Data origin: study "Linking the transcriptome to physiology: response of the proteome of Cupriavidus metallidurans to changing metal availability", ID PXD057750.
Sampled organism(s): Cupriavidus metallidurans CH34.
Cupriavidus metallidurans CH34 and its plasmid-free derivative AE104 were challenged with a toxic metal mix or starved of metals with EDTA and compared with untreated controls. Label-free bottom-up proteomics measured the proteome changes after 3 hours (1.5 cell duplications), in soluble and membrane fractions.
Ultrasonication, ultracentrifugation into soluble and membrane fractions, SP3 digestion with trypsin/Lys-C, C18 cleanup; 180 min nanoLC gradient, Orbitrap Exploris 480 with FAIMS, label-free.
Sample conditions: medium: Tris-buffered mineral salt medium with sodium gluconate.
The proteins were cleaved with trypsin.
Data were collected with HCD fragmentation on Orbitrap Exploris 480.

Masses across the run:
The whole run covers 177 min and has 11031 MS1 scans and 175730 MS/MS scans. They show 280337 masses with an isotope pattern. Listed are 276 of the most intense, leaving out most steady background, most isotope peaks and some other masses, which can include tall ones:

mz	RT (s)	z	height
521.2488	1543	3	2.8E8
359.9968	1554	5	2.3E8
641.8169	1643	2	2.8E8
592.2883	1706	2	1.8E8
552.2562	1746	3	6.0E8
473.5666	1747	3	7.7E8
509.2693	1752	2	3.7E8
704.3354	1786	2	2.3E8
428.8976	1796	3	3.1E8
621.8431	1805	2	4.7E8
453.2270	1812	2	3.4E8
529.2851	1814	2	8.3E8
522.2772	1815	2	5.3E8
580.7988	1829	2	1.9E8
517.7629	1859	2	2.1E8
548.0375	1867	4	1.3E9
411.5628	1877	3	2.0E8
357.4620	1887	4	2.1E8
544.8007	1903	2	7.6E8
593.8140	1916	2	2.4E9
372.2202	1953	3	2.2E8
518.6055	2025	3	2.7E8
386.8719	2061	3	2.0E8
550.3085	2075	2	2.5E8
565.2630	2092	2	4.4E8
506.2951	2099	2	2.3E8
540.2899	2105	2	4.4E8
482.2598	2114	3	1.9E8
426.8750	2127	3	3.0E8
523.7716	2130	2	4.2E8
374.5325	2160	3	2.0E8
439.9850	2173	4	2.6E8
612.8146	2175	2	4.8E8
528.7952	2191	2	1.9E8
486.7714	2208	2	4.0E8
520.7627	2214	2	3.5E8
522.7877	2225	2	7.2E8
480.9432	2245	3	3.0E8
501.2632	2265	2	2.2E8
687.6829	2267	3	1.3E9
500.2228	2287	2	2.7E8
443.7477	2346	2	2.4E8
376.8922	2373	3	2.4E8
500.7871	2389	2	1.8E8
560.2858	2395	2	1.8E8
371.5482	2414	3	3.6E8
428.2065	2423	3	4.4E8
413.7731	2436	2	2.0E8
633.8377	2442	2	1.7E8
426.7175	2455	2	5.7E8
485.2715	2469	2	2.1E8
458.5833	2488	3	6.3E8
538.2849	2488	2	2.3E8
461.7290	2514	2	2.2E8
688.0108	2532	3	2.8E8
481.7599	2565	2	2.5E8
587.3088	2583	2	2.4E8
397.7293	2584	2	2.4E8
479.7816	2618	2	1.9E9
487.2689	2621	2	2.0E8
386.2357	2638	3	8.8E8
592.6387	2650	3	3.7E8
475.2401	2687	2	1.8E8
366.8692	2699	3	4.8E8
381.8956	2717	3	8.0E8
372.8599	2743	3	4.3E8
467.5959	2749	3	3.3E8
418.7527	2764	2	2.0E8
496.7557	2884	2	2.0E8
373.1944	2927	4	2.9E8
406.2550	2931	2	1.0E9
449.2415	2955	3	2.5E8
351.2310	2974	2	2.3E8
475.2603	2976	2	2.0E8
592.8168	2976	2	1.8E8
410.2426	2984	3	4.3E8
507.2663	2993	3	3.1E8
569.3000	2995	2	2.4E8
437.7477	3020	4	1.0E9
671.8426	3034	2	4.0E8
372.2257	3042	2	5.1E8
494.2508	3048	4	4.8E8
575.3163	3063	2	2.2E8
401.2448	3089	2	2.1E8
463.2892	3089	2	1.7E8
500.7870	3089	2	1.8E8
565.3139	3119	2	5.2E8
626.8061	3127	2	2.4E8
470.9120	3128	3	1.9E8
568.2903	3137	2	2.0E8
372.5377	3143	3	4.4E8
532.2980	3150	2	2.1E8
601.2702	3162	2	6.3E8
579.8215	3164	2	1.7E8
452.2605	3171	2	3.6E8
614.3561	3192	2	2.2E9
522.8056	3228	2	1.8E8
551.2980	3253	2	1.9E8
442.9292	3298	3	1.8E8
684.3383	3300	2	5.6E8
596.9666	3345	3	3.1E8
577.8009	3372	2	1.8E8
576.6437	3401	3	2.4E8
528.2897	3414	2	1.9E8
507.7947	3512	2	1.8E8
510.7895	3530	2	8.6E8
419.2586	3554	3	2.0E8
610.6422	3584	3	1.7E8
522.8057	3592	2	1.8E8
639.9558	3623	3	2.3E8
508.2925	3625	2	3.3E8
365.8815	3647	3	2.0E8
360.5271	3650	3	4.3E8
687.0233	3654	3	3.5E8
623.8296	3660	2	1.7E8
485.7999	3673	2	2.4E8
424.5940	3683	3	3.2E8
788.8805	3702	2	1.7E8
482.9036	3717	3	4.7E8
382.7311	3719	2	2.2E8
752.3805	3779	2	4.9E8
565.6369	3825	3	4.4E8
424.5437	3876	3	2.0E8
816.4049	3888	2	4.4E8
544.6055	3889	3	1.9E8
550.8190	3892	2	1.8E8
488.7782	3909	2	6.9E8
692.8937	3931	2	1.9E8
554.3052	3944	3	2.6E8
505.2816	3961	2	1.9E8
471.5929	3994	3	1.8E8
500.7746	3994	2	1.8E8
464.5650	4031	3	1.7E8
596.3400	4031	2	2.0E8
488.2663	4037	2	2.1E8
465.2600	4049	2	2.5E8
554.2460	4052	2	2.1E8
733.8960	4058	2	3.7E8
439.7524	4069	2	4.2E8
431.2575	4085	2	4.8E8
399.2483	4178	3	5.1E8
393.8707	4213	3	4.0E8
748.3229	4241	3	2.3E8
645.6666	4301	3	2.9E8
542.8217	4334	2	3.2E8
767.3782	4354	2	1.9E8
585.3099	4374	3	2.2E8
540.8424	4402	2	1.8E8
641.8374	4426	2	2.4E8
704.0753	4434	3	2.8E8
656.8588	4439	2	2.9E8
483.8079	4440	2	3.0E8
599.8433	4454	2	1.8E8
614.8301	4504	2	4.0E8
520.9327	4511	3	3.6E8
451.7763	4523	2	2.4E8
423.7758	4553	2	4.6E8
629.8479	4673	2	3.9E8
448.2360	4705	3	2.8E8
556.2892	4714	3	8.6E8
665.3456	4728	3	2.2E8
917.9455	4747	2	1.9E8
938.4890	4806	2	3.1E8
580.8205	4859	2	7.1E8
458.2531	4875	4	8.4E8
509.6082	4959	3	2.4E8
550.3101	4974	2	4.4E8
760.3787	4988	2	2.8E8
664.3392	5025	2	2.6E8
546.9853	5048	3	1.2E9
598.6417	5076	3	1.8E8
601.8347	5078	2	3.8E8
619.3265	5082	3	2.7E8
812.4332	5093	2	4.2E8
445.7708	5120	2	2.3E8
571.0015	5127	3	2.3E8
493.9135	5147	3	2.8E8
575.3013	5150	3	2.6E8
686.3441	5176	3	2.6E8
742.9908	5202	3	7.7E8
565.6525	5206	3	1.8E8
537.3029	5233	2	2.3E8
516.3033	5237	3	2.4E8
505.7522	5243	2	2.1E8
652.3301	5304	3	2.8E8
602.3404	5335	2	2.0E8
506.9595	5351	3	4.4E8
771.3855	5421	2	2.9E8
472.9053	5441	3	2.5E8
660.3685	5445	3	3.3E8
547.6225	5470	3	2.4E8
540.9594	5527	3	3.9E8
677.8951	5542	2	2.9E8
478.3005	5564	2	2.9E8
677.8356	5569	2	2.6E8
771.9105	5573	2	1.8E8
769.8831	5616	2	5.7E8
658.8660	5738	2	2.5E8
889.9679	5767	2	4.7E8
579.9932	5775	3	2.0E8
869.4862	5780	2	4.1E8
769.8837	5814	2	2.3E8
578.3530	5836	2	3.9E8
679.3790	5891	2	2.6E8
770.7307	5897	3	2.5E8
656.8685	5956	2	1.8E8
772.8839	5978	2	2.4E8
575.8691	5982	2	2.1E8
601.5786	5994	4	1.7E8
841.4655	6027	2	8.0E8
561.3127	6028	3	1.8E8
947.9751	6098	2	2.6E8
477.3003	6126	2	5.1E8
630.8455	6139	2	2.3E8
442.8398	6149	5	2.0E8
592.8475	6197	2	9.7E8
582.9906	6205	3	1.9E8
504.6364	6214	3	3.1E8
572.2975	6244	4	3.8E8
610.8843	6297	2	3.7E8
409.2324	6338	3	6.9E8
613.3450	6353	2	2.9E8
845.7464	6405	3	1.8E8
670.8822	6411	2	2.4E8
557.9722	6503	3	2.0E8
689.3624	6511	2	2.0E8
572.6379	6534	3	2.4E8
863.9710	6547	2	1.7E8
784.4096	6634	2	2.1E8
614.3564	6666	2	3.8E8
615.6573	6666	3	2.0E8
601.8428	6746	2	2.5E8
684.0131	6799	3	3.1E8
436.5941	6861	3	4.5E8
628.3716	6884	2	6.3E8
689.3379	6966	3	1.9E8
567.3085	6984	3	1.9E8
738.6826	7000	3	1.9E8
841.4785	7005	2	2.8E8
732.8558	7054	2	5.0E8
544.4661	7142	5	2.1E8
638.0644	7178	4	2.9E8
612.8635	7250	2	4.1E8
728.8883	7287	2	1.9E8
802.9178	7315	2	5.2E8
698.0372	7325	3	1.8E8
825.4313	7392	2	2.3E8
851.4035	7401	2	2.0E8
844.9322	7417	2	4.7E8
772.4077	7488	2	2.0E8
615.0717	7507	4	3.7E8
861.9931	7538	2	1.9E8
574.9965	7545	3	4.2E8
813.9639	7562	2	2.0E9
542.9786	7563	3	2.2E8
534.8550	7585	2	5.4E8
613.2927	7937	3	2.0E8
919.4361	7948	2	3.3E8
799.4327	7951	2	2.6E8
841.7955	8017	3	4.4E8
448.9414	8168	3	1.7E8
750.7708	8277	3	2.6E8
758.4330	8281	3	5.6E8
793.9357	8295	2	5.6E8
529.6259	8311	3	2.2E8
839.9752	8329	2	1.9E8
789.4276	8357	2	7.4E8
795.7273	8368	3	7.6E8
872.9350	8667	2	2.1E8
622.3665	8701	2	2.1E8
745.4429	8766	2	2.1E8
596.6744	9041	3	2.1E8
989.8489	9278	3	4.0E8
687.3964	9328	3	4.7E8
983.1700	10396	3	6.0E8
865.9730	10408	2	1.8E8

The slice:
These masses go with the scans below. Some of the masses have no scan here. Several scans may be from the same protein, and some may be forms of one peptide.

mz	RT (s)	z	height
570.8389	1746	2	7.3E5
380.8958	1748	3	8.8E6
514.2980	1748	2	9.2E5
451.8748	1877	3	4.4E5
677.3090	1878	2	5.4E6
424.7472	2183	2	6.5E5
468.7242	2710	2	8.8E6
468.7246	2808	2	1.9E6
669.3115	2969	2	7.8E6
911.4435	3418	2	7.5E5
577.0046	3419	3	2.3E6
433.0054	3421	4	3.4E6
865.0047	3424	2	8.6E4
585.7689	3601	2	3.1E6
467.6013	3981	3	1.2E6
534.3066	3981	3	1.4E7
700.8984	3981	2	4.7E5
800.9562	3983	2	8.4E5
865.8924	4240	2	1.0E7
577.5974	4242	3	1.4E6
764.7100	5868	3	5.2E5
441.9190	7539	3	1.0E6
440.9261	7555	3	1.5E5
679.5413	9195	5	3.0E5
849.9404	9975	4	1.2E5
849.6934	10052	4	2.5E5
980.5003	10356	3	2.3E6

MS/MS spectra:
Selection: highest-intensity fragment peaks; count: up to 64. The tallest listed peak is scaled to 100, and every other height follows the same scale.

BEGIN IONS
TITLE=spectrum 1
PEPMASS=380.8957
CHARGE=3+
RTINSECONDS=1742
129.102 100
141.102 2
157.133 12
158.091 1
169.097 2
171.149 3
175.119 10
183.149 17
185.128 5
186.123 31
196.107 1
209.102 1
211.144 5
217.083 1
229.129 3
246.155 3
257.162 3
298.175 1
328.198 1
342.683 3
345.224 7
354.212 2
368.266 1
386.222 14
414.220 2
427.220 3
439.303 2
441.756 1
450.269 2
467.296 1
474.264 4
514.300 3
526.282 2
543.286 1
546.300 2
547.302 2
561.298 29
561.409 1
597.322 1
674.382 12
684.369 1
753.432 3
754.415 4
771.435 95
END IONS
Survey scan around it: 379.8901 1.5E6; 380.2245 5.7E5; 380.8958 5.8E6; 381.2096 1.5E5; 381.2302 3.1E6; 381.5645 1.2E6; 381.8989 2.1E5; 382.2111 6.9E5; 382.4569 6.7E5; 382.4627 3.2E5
Rank 1: IAGKPISEVAR - 99%
From: Histidinol-phosphate aminotransferase (hisC, Q1LQH3)
Assigned peaks:
175.119  y1
246.155  y2
345.224  y3
474.264  y4
561.298  y5
674.382  y6
771.435  y7
386.222  y7 2+
450.269  y8 2+
514.300  y10 2+
185.128  b2
467.296  b5
158.091  y1-NH3
229.129  y2-NH3
328.198  y3-NH3
543.286  y5-H2O
754.415  y7-NH3
441.756  y8-NH3 2+
157.133  a2
439.303  a5
183.149  int PI-CO
186.123  int GK
211.144  int PI
217.083  int SE
257.162  int AGK
298.175  int PIS
354.212  int AGKP
427.220  int PISE
526.282  int PISEV
597.322  int PISEVA

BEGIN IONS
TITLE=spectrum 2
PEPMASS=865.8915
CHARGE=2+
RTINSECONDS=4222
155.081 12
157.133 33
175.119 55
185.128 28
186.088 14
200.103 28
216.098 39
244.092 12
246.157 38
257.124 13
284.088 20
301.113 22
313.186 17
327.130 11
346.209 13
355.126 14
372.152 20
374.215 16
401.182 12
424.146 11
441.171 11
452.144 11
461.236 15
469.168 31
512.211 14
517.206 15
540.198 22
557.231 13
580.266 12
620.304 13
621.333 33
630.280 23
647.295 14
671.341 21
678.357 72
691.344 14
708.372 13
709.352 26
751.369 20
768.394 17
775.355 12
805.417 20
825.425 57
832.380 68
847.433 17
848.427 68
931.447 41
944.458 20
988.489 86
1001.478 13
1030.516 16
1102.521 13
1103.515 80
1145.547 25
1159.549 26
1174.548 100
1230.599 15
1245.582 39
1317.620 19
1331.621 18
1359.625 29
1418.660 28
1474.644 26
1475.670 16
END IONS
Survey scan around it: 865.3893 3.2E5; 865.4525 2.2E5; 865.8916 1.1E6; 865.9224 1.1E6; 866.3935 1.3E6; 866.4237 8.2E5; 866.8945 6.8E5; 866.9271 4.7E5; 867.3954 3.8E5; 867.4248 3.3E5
Rank 1: AGQDNAADYFGPSYVR - 99%
From: Histidinol-phosphate aminotransferase (hisC, Q1LQH3)
Assigned peaks:
175.119  y1
621.333  y5
678.357  y6
825.425  y7
988.489  y8
1103.515  y9
1174.548  y10
1245.582  y11
1359.625  y12
1474.644  y13
257.124  b3
372.152  b4
557.231  b6
355.126  b4-NH3
469.168  b5-NH3
540.198  b6-NH3
155.081  int GP
186.088  int GQ
216.098  int QD-CO
244.092  int QD
301.113  int GQD

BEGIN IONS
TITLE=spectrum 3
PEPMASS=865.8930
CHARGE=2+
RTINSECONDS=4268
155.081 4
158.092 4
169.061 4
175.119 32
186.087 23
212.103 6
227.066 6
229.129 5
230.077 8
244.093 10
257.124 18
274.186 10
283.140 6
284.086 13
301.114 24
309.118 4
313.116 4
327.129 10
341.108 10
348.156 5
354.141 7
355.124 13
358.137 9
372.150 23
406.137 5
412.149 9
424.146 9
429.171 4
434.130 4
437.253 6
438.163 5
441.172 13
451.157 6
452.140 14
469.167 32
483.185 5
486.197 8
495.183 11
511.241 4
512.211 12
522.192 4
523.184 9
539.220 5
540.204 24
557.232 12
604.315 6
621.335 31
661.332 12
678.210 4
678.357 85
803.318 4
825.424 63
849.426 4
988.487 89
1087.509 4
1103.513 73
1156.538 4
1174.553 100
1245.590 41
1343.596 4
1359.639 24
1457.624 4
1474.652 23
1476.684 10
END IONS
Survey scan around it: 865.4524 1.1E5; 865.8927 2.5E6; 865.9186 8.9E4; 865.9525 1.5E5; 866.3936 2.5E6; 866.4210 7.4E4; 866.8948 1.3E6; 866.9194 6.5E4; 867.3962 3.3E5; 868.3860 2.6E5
Same precursor as scan 2. Recurring here: scan 2's y6, y7, y8, y9, y10, y11, y12 and y13.
Rank 1: AGQDNAADYFGPSYVR - 99%
From: Histidinol-phosphate aminotransferase (hisC, Q1LQH3)
Assigned peaks:
175.119  y1
274.186  y2
437.253  y3
621.335  y5
678.357  y6
825.424  y7
988.487  y8
1103.513  y9
1174.553  y10
1245.590  y11
1359.639  y12
1474.652  y13
257.124  b3
372.150  b4
486.197  b5
557.232  b6
158.092  y1-NH3
661.332  y6-NH3
1156.538  y10-H2O
354.141  b4-H2O
355.124  b4-NH3
469.167  b5-NH3
539.220  b6-H2O
540.204  b6-NH3
229.129  a3
155.081  int GP
186.087  int GQ
230.077  int DN
244.093  int QD
301.114  int GQD
348.156  int PSY
358.137  int QDN
429.171  int QDNA
483.185  int DYFG

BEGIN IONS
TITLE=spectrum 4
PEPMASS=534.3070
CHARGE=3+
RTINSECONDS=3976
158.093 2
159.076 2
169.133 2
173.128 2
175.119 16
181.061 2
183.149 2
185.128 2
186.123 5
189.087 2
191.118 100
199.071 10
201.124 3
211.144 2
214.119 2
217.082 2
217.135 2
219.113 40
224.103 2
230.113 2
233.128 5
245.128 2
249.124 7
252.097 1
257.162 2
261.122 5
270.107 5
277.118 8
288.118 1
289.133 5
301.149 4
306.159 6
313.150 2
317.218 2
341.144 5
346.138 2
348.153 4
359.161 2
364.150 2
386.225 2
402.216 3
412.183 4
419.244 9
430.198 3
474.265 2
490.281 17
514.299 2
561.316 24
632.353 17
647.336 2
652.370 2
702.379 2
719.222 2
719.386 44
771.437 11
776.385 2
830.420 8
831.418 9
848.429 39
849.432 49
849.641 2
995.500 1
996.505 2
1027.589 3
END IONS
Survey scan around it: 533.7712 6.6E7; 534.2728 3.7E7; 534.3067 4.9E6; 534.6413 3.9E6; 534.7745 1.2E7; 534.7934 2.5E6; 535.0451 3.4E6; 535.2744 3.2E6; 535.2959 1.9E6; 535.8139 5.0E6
Against scan 1, the neutral mass is about 460.23 Da heavier. Recurring here: that scan's y1, y4, y7, y7 2+ and y10 2+.
Rank 1: ISPYIAGKPISEVAR - 90%
From: Histidinol-phosphate aminotransferase (hisC, Q1LQH3)
Assigned peaks:
175.119  y1
474.265  y4
771.437  y7
386.225  y7 2+
1027.589  y10
514.299  y10 2+
652.370  y12 2+
201.124  b2
702.379  b7
158.093  y1-NH3
173.128  a2
Probably mixed in: AFESAAALMR/2 at m/z 533.77, with b2 219.113, y2 306.159, b3 348.153, y3 419.244, y4 490.281, y5 561.316, y6 632.353, y7 719.386, y8 848.429, y9 995.500

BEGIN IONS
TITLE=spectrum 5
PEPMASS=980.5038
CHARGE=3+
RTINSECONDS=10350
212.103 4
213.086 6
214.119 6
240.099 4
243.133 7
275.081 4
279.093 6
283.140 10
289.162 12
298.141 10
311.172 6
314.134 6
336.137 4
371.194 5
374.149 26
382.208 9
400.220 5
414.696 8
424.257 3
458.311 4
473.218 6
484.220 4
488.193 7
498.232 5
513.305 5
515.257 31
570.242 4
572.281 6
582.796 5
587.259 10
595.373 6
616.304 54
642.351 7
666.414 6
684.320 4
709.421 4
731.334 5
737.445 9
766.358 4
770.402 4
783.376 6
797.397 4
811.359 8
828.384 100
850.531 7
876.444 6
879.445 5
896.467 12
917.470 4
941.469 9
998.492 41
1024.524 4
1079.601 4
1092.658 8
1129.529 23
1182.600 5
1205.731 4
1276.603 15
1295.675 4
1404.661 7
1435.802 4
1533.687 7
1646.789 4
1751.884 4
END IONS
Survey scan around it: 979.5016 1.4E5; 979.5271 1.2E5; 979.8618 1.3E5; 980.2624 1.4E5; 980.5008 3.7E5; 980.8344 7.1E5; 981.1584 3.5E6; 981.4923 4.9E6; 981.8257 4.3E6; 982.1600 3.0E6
Rank 1: YDVPAEWLTLGNGSN(deam)DILELAAHALVR as its M+1 isotope - 55%; else YDVPAEWLTLGN(deam)GSNDILELAAHALVR as its M+1 isotope - 35%
From: Histidinol-phosphate aminotransferase (hisC, Q1LQH3)
Assigned peaks for the first candidate:
458.311  y4
595.373  y5
666.414  y6
737.445  y7
850.531  y8
1092.658  y10
1205.731  y11
1435.802  y13
279.093  b2
1276.603  b24 2+

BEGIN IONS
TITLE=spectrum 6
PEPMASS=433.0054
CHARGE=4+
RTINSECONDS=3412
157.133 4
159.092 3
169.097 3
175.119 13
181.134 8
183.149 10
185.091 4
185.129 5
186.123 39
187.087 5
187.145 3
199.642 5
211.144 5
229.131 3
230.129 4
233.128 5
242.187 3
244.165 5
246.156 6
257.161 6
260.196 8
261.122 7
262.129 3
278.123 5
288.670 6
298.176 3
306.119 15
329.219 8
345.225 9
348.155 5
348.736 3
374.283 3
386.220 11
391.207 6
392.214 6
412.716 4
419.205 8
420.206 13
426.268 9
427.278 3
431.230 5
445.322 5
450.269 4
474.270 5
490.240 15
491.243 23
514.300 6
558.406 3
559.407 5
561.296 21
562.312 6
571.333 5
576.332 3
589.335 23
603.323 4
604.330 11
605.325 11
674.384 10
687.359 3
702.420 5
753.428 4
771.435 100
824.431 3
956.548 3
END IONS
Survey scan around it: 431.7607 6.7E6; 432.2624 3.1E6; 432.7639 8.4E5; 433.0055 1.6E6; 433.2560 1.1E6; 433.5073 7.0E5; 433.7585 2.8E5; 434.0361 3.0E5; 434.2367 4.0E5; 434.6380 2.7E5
Compared with scan 4, the neutral mass is about 128.09 Da heavier. Shared peaks include scan 4's y1, y4, y7, y7 2+ and y10 2+. Moved by the same mass: scan 4's b2 to 329.219 (b3 here).
Rank 1: KISPYIAGKPISEVAR - 99%
From: Histidinol-phosphate aminotransferase (hisC, Q1LQH3)
Assigned peaks:
175.119  y1
246.156  y2
345.225  y3
474.270  y4
561.296  y5
674.384  y6
771.435  y7
386.220  y7 2+
450.269  y8 2+
956.548  y9
514.300  y10 2+
242.187  b2
329.219  b3
426.268  b4
589.335  b5
702.420  b6
229.131  y2-NH3
753.428  y7-H2O
157.133  int IA-CO
183.149  int PI-CO
185.091  int SP
185.129  int IA
186.123  int GK
211.144  int PI
233.128  int PY-CO
257.161  int AGK
261.122  int PY
298.176  int ISP
348.155  int SPY

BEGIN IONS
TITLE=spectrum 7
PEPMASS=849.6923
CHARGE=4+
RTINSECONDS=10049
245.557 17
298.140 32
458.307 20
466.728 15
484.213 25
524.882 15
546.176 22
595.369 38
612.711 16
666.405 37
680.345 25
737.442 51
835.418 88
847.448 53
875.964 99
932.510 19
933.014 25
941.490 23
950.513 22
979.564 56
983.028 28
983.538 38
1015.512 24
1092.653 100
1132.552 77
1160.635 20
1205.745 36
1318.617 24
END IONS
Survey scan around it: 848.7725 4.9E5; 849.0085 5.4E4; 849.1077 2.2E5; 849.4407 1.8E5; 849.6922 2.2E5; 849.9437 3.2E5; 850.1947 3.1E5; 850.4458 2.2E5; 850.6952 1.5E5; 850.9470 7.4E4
Rank 1: LSEKYDVPAEWLTLGN(deam)GSNDILELAAHALVR - 75%; else LSEKYDVPAEWLTLGNGSN(deam)DILELAAHALVR - 10%; else something unlisted - 15%
These differ only in where the modification sits.
From: Histidinol-phosphate aminotransferase (hisC, Q1LQH3)
Assigned peaks for the first candidate:
458.307  y4
595.369  y5
666.405  y6
737.442  y7
979.564  y9
1092.653  y10
1205.745  y11
847.448  y16 2+
875.964  y17 2+
932.510  y18 2+
983.028  y19 2+
835.418  b7
1132.552  b10
1318.617  b11
298.140  int PAE
933.014  y18 2+ isotope
983.538  y19 2+ isotope

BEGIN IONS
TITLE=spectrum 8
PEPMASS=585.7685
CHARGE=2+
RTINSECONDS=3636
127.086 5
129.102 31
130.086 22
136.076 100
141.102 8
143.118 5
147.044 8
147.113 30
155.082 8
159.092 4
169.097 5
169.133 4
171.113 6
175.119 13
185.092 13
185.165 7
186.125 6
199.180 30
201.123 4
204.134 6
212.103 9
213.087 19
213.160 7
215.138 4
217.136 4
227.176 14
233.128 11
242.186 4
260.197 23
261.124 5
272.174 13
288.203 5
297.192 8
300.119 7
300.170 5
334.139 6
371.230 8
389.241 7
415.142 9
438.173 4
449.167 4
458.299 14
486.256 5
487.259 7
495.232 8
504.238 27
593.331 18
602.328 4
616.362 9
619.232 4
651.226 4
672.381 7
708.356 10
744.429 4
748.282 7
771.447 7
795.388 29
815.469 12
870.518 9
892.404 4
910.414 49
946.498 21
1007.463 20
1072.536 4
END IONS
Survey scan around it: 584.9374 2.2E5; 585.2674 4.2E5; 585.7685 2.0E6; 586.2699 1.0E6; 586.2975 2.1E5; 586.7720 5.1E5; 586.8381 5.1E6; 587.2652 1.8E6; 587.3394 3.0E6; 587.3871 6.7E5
Rank 1: YPDSN(deam)GFELK - 99%
From: Histidinol-phosphate aminotransferase (hisC, Q1LQH3)
Assigned peaks:
147.113  y1
260.197  y2
389.241  y3
593.331  y5
708.356  y6
795.388  y7
910.414  y8
1007.463  y9
504.238  y9 2+
261.124  b2
129.102  y1-H2O
130.086  y1-NH3
242.186  y2-H2O
371.230  y3-H2O
892.404  y8-H2O
495.232  y9-H2O 2+
233.128  a2
185.092  int PD-CO
213.087  int PD
300.119  int PDS
334.139  int GFE
449.167  int N(deam)GFE
619.232  int PDSN(deam)GF
136.076  imm. Y

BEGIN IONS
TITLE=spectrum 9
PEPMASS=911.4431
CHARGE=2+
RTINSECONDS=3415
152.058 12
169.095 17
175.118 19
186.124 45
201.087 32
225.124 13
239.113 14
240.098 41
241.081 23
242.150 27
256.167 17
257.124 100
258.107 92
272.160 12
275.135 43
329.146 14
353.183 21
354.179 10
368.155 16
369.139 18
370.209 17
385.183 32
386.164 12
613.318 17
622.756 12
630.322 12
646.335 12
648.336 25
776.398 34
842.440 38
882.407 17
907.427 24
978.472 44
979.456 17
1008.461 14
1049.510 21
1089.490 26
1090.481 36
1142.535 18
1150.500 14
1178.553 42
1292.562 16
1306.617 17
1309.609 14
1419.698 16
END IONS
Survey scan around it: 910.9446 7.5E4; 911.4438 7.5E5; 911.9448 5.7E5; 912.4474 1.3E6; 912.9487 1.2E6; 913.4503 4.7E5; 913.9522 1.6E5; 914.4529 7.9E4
Rank 1: EAVK(cam)YQMAAEQLQQQ - 70%; else something unlisted - 30%
From: Ribosome hibernation promoting factor (rpoX, Q1LRN8), if the peptide is right
Assigned peaks:
275.135  y2
201.087  b2
648.336  b5
776.398  b6
907.427  b7
978.472  b8
1049.510  b9
1178.553  b10
1306.617  b11
1419.698  b12
257.124  y2-H2O
258.107  y2-NH3
385.183  y3-H2O
386.164  y3-NH3
630.322  b5-H2O
272.160  a3
329.146  int AEQ
370.209  int QLQ

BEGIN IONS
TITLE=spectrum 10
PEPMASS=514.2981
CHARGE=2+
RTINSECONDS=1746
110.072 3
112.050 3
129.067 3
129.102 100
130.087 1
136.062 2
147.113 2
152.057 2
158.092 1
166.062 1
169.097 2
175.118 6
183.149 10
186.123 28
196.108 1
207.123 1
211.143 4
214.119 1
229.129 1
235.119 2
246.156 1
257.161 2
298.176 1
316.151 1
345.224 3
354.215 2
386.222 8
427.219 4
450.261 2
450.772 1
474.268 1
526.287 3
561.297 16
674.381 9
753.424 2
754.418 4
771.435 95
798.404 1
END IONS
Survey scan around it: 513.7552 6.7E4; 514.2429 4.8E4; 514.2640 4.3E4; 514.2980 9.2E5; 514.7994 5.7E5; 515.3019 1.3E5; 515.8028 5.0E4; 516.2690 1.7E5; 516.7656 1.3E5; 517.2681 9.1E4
Against scan 1, the neutral mass is about 113.08 Da lighter. The two peak together, so the shorter may have broken off the longer in the ion source. The peaks in common include that scan's y2, y3, y4, y5, y6, y7, y7 2+ and y8 2+. Moved by the same mass: scan 1's b5 to 354.215 (b4 here).
Rank 1: AGKPISEVAR - 99%
From: Histidinol-phosphate aminotransferase (hisC, Q1LQH3)
Assigned peaks:
175.118  y1
246.156  y2
345.224  y3
474.268  y4
561.297  y5
674.381  y6
771.435  y7
386.222  y7 2+
450.261  y8 2+
129.067  b2
257.161  b3
354.215  b4
158.092  y1-NH3
229.129  y2-NH3
753.424  y7-H2O
754.418  y7-NH3
183.149  int PI-CO
186.123  int GK
211.143  int PI
298.176  int PIS
316.151  int SEV
427.219  int PISE
526.287  int PISEV

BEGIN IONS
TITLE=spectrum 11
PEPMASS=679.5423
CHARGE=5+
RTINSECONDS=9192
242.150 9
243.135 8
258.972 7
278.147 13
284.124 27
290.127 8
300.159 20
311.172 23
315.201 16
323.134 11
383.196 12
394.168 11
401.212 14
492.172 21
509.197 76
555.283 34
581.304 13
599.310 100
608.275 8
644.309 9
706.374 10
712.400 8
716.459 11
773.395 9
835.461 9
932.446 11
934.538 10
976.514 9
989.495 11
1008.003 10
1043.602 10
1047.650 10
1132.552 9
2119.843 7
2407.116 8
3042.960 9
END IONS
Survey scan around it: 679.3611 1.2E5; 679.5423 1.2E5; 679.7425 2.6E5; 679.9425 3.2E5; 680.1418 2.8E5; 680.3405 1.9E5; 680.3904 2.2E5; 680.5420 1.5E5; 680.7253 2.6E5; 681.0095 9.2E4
Rank 1: no confident match

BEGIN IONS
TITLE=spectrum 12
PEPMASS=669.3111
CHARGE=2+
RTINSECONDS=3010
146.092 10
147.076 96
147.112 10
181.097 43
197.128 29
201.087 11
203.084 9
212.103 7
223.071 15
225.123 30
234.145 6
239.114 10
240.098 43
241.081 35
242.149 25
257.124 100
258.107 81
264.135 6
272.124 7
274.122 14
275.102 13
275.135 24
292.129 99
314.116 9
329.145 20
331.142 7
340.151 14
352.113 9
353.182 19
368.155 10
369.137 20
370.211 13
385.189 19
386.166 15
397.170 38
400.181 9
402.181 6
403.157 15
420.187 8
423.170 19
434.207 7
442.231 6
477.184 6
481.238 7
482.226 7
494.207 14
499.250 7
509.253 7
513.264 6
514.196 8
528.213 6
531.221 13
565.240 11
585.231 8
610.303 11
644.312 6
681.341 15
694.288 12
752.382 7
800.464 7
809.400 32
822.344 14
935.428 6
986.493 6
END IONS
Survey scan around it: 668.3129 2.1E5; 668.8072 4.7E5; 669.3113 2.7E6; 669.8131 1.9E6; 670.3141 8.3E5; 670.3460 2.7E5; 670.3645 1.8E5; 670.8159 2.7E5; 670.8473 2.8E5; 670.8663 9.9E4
Rank 1: YQMAAEQLQQQ - 99%
From: Ribosome hibernation promoting factor (rpoX, Q1LRN8)
Assigned peaks:
147.076  y1
275.135  y2
292.129  b2
423.170  b3
494.207  b4
565.240  b5
694.288  b6
822.344  b7
935.428  b8
257.124  y2-H2O
258.107  y2-NH3
386.166  y3-NH3
499.250  y4-NH3
274.122  b2-H2O
275.102  b2-NH3
477.184  b4-NH3
264.135  a2
272.124  int AAE
329.145  int AEQ
331.142  int QMA
370.211  int QLQ
400.181  int AAEQ
402.181  int QMAA
442.231  int AEQL

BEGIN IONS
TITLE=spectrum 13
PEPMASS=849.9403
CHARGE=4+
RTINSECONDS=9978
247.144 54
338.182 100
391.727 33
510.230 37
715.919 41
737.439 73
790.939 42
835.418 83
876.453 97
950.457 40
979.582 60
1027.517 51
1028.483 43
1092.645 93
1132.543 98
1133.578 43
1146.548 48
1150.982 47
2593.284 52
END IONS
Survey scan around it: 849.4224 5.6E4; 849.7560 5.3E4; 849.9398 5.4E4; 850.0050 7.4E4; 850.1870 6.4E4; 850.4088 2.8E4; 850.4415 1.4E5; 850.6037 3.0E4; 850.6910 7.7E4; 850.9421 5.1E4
Rank 1: LSEKYDVPAEWLTLGN(deam)GSNDILELAAHALVR as its M+1 isotope - 50%; else LSEKYDVPAEWLTLGNGSN(deam)DILELAAHALVR as its M+1 isotope - 10%; else something unlisted - 40%
From: Histidinol-phosphate aminotransferase (hisC, Q1LQH3), if the peptide is right
Assigned peaks for the first candidate:
737.439  y7
1092.645  y10
835.418  b7
1132.543  b10

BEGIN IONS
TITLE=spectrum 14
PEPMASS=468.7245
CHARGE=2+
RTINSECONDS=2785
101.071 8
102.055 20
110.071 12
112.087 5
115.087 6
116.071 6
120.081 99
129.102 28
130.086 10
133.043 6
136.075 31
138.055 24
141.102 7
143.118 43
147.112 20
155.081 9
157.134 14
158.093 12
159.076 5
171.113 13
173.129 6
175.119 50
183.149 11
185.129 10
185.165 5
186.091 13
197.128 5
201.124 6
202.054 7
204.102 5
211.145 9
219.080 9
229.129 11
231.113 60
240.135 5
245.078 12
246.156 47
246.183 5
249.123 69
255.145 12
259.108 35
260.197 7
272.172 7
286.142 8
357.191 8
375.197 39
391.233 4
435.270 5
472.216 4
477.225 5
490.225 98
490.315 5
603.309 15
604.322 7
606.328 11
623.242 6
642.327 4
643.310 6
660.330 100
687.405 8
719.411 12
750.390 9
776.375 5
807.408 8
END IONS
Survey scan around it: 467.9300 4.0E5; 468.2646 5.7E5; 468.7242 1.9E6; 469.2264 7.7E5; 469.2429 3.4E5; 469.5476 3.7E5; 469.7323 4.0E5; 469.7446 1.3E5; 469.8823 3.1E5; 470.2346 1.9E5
Rank 1: EFGLDEAR - 99%
From: Histidinol-phosphate aminotransferase (hisC, Q1LQH3)
Assigned peaks:
175.119  y1
246.156  y2
375.197  y3
490.225  y4
603.309  y5
660.330  y6
158.093  y1-NH3
229.129  y2-NH3
357.191  y3-H2O
472.216  y4-H2O
259.108  b2-H2O
102.055  a1
249.123  a2
143.118  int GL-CO
171.113  int GL
245.078  int DE
286.142  int GLD
112.087  imm. R-NH3
120.081  imm. F

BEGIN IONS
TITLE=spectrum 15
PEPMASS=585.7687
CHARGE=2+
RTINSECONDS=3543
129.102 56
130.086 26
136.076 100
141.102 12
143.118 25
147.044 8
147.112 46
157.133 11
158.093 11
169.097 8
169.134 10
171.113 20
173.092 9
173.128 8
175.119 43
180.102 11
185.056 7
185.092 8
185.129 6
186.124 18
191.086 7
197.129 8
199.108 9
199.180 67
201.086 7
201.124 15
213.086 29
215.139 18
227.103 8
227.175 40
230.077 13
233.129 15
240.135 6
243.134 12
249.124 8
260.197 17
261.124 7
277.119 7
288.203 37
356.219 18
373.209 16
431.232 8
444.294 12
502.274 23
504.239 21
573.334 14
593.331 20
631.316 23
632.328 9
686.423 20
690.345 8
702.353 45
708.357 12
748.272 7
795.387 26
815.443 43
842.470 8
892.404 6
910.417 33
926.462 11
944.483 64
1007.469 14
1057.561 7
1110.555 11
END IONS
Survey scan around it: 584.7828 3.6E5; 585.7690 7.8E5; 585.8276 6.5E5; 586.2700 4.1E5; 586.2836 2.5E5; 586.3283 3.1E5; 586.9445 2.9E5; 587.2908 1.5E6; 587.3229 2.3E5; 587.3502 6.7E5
The same precursor as scan 8, but 2 min earlier. Shared peaks include scan 8's y1, y2, y5, y6, y7, y8, y9 and y9 2+.
Rank 1: YPDSN(deam)GFELK - 99%
From: Histidinol-phosphate aminotransferase (hisC, Q1LQH3)
Assigned peaks:
147.112  y1
260.197  y2
593.331  y5
708.357  y6
795.387  y7
910.417  y8
1007.469  y9
504.239  y9 2+
261.124  b2
129.102  y1-H2O
130.086  y1-NH3
690.345  y6-H2O
892.404  y8-H2O
233.129  a2
136.076  imm. Y

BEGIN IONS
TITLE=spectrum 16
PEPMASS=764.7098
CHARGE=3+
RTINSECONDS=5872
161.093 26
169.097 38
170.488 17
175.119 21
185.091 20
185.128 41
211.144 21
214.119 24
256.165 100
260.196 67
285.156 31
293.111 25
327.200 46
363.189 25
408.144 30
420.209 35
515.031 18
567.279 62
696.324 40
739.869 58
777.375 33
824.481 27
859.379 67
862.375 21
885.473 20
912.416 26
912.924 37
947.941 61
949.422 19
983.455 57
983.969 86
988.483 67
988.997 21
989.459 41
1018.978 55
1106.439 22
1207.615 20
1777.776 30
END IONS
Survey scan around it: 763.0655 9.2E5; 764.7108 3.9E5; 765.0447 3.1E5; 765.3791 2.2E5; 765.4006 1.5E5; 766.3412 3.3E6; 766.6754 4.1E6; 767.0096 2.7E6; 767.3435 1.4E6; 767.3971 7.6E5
Rank 1: AAIAAATEDLGRYPDSN(-nh3)GFELK - 35%; else something unlisted - 65%
From: Histidinol-phosphate aminotransferase (hisC, Q1LQH3), if the peptide is right
Assigned peaks:
260.196  y2
777.375  y7
989.459  y9
739.869  y13 2+
912.416  y16 2+
947.941  y17 2+
983.455  y18 2+
1018.978  y19 2+
256.165  b3
327.200  b4
214.119  int AAA
912.924  y16 2+ isotope

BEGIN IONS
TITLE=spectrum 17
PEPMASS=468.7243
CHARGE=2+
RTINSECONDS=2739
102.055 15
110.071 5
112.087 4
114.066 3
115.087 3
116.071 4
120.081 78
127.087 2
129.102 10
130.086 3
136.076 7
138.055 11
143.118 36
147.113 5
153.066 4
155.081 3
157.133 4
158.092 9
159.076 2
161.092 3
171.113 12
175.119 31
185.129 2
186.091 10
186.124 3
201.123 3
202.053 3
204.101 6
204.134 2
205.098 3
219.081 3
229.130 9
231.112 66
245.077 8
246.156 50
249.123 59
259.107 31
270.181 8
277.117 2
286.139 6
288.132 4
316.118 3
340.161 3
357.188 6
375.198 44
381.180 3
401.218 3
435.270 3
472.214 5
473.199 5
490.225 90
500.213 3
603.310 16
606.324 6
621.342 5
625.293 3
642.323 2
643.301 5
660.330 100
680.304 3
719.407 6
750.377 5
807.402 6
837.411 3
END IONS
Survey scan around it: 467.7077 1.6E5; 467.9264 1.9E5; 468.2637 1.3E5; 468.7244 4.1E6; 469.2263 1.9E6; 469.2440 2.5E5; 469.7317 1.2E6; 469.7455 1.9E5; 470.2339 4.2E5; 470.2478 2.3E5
Same precursor as scan 14. The peaks in common include scan 14's y1, y2, y3, y4, y5 and y6.
Rank 1: EFGLDEAR - 99%
From: Histidinol-phosphate aminotransferase (hisC, Q1LQH3)
Assigned peaks:
175.119  y1
246.156  y2
375.198  y3
490.225  y4
603.310  y5
660.330  y6
807.402  y7
277.117  b2
158.092  y1-NH3
229.130  y2-NH3
357.188  y3-H2O
472.214  y4-H2O
473.199  y4-NH3
642.323  y6-H2O
643.301  y6-NH3
259.107  b2-H2O
102.055  a1
249.123  a2
143.118  int GL-CO
171.113  int GL
205.098  int FG
245.077  int DE
286.139  int GLD
112.087  imm. R-NH3
120.081  imm. F

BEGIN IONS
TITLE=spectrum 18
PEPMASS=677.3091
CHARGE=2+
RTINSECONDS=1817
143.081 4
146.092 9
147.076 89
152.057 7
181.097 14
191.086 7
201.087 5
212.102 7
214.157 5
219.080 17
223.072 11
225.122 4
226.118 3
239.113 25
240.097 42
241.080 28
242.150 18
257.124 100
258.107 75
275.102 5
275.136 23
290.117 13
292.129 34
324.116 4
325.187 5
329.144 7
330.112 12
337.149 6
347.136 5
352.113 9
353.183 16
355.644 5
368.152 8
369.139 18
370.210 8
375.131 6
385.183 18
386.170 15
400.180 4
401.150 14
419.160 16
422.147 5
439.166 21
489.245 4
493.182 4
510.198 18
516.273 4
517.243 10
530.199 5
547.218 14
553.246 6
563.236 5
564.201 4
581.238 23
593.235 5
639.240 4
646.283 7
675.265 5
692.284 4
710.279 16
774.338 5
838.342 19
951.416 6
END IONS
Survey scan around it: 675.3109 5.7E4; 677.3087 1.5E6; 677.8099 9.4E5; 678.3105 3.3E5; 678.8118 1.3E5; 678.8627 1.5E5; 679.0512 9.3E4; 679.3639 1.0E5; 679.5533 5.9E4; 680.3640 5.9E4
Against scan 12, this peptide measures about 16.00 Da heavier. Shared peaks include that scan's b2, y1 and y2. Shifted by that mass: that scan's b3 to 439.166, b4 to 510.198, b5 to 581.238, b6 to 710.279, b7 to 838.342.
Rank 1: YQM(ox)AAEQLQQQ - 99%
From: Ribosome hibernation promoting factor (rpoX, Q1LRN8)
Assigned peaks:
147.076  y1
275.136  y2
516.273  y4
292.129  b2
439.166  b3
510.198  b4
581.238  b5
710.279  b6
838.342  b7
951.416  b8
257.124  y2-H2O
258.107  y2-NH3
385.183  y3-H2O
386.170  y3-NH3
275.102  b2-NH3
493.182  b4-NH3
517.243  b5-CH4SO
563.236  b5-H2O
564.201  b5-NH3
646.283  b6-CH4SO
692.284  b6-H2O
774.338  b7-CH4SO
553.246  a5
290.117  int M(ox)AA
329.144  int AEQ
347.136  int QM(ox)A
370.210  int QLQ
400.180  int AAEQ
419.160  int M(ox)AAE

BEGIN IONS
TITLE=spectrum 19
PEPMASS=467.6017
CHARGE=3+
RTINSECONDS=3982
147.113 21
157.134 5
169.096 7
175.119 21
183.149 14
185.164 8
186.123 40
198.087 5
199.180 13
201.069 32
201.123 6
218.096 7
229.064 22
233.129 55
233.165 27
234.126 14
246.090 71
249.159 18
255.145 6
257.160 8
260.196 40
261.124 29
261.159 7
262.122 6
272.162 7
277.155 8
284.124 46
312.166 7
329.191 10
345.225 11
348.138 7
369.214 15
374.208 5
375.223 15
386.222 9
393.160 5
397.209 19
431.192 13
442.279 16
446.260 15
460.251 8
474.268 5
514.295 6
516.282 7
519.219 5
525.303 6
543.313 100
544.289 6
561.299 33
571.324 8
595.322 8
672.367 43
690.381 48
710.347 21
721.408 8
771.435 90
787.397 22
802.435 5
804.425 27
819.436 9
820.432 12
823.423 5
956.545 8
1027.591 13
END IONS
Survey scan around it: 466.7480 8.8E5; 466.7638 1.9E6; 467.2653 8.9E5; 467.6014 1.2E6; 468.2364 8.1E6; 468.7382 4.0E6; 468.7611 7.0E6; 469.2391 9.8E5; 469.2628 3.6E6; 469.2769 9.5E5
Compared with scan 4, the neutral mass is about 200.12 Da lighter. The two peak together, so the shorter may have broken off the longer in the ion source. Shared peaks include that scan's y1, y4, y7, y7 2+, y10 and y10 2+.
Rank 1: PYIAGKPISEVAR - 99%
From: Histidinol-phosphate aminotransferase (hisC, Q1LQH3)
Assigned peaks:
175.119  y1
345.225  y3
474.268  y4
561.299  y5
771.435  y7
386.222  y7 2+
956.545  y9
1027.591  y10
514.295  y10 2+
261.124  b2
374.208  b3
233.129  a2
257.160  int AGK

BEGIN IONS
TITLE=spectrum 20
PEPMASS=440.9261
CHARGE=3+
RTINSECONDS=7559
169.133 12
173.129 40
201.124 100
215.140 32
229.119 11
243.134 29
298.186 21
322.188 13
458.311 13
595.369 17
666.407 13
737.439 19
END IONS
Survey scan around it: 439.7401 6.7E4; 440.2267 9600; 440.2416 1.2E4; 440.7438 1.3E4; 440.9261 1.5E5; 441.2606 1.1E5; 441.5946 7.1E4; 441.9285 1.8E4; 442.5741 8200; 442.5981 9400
Rank 1: DILELAAHALVR - 90%
From: Histidinol-phosphate aminotransferase (hisC, Q1LQH3)
Assigned peaks:
458.311  y4
595.369  y5
298.186  y5 2+
666.407  y6
737.439  y7
229.119  b2
201.124  a2
215.140  int LE-CO
243.134  int LE
322.188  int HAL

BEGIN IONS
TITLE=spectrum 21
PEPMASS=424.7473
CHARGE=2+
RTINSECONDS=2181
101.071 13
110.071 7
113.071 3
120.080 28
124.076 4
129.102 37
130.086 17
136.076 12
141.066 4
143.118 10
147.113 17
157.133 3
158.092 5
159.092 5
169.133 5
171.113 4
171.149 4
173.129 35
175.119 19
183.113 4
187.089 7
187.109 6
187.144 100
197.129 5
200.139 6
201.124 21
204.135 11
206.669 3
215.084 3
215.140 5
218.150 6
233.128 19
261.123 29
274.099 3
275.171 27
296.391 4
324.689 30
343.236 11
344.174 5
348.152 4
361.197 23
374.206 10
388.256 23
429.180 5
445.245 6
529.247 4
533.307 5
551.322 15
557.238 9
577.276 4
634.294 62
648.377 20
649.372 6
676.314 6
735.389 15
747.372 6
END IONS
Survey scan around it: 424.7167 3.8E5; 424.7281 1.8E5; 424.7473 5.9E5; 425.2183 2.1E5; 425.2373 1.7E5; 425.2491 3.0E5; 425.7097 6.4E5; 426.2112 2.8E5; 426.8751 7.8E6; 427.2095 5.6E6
Rank 1: ISPYIAGK - 99%
From: Histidinol-phosphate aminotransferase (hisC, Q1LQH3)
Assigned peaks:
147.113  y1
204.135  y2
275.171  y3
388.256  y4
551.322  y5
648.377  y6
324.689  y6 2+
201.124  b2
129.102  y1-H2O
130.086  y1-NH3
187.109  y2-NH3
183.113  b2-H2O
173.129  a2
374.206  int PYI
445.245  int PYIA
136.076  imm. Y

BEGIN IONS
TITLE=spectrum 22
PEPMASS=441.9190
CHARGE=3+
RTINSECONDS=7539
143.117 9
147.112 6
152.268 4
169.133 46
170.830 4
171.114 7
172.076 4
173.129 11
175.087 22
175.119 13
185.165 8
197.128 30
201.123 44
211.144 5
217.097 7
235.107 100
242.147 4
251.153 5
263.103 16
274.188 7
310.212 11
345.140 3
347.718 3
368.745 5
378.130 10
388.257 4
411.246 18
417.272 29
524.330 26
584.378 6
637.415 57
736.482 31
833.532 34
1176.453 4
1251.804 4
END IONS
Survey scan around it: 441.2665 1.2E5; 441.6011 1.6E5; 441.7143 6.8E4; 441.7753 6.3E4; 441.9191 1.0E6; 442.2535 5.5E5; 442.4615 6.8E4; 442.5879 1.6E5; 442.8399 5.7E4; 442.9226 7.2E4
Rank 1: DFDLPVLLHVR - 99%
From: Mg-dependent DNase (TatD family) (Rmet_1042, Q1LPJ8)
Assigned peaks:
175.119  y1
274.188  y2
411.246  y3
524.330  y4
637.415  y5
736.482  y6
368.745  y6 2+
833.532  y7
417.272  y7 2+
263.103  b2
378.130  b3
235.107  a2
169.133  int PV-CO
197.128  int PV
211.144  int LP
310.212  int LPV

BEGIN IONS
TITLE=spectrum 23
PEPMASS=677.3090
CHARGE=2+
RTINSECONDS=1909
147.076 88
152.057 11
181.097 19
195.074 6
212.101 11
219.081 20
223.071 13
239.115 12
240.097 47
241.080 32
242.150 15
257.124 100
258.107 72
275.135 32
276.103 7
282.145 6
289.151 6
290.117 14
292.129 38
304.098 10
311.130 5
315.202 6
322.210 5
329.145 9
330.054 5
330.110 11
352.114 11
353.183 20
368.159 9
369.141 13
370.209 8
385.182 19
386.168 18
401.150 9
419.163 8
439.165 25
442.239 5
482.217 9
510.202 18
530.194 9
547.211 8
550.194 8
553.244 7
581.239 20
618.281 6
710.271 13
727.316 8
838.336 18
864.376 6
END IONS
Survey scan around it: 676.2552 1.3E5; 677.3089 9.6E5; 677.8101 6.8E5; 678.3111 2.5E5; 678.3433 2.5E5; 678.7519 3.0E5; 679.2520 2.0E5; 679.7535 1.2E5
The same precursor as scan 18, but 2 min later. The peaks in common include scan 18's b2, b3, b4, b5, b7, y1 and y2.
Rank 1: YQM(ox)AAEQLQQQ - 99%
From: Ribosome hibernation promoting factor (rpoX, Q1LRN8)
Assigned peaks:
147.076  y1
275.135  y2
292.129  b2
439.165  b3
510.202  b4
581.239  b5
838.336  b7
257.124  y2-H2O
258.107  y2-NH3
385.182  y3-H2O
386.168  y3-NH3
553.244  a5
290.117  int M(ox)AA
329.145  int AEQ
370.209  int QLQ

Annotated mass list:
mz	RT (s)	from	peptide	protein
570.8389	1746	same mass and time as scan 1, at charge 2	IAGKPISEVAR	hisC
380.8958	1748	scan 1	IAGKPISEVAR	hisC
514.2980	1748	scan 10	AGKPISEVAR	hisC
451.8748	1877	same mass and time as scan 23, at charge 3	YQM(ox)AAEQLQQQ	rpoX
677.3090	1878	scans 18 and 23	YQM(ox)AAEQLQQQ	rpoX
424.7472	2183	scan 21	ISPYIAGK	hisC
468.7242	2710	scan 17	EFGLDEAR	hisC
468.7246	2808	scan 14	EFGLDEAR	hisC
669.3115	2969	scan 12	YQMAAEQLQQQ	rpoX
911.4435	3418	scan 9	EAVK(cam)YQMAAEQLQQQ (uncertain)	rpoX, if the peptide is right
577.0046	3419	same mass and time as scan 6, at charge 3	KISPYIAGKPISEVAR	hisC
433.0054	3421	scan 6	KISPYIAGKPISEVAR	hisC
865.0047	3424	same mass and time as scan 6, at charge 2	KISPYIAGKPISEVAR	hisC
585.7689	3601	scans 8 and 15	YPDSN(deam)GFELK	hisC
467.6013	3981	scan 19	PYIAGKPISEVAR	hisC
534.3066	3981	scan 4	ISPYIAGKPISEVAR	hisC
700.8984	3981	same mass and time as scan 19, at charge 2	PYIAGKPISEVAR	hisC
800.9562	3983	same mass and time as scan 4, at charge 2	ISPYIAGKPISEVAR	hisC
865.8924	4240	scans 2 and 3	AGQDNAADYFGPSYVR	hisC
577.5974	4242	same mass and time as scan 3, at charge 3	AGQDNAADYFGPSYVR	hisC
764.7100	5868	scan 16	AAIAAATEDLGRYPDSN(-nh3)GFELK (only a guess)	hisC, if the peptide is right
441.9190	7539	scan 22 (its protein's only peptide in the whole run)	DFDLPVLLHVR	Mg-dependent DNase (TatD family) (Q1LPJ8) (rests on one peptide)
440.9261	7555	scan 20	DILELAAHALVR	hisC
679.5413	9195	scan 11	unknown	-
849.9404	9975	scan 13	LSEKYDVPAEWLTLGN(deam)GSNDILELAAHALVR as its M+1 isotope (only a guess)	hisC, if the peptide is right
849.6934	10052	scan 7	LSEKYDVPAEWLTLGN(deam)GSNDILELAAHALVR (site uncertain)	hisC
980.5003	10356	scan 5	YDVPAEWLTLGNGSN(deam)DILELAAHALVR as its M+1 isotope (uncertain)	hisC

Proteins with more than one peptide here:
- Scans 1, 2, 3, 4, 5, 6, 7, 8, 10, 14, 15, 17, 19, 20 and 21: 12 peptides of Histidinol-phosphate aminotransferase (hisC, Q1LQH3). These scans cover residues 2-41, 72-81 and 84-114 of its 374 residues. Scans 13 and 16 may belong here too.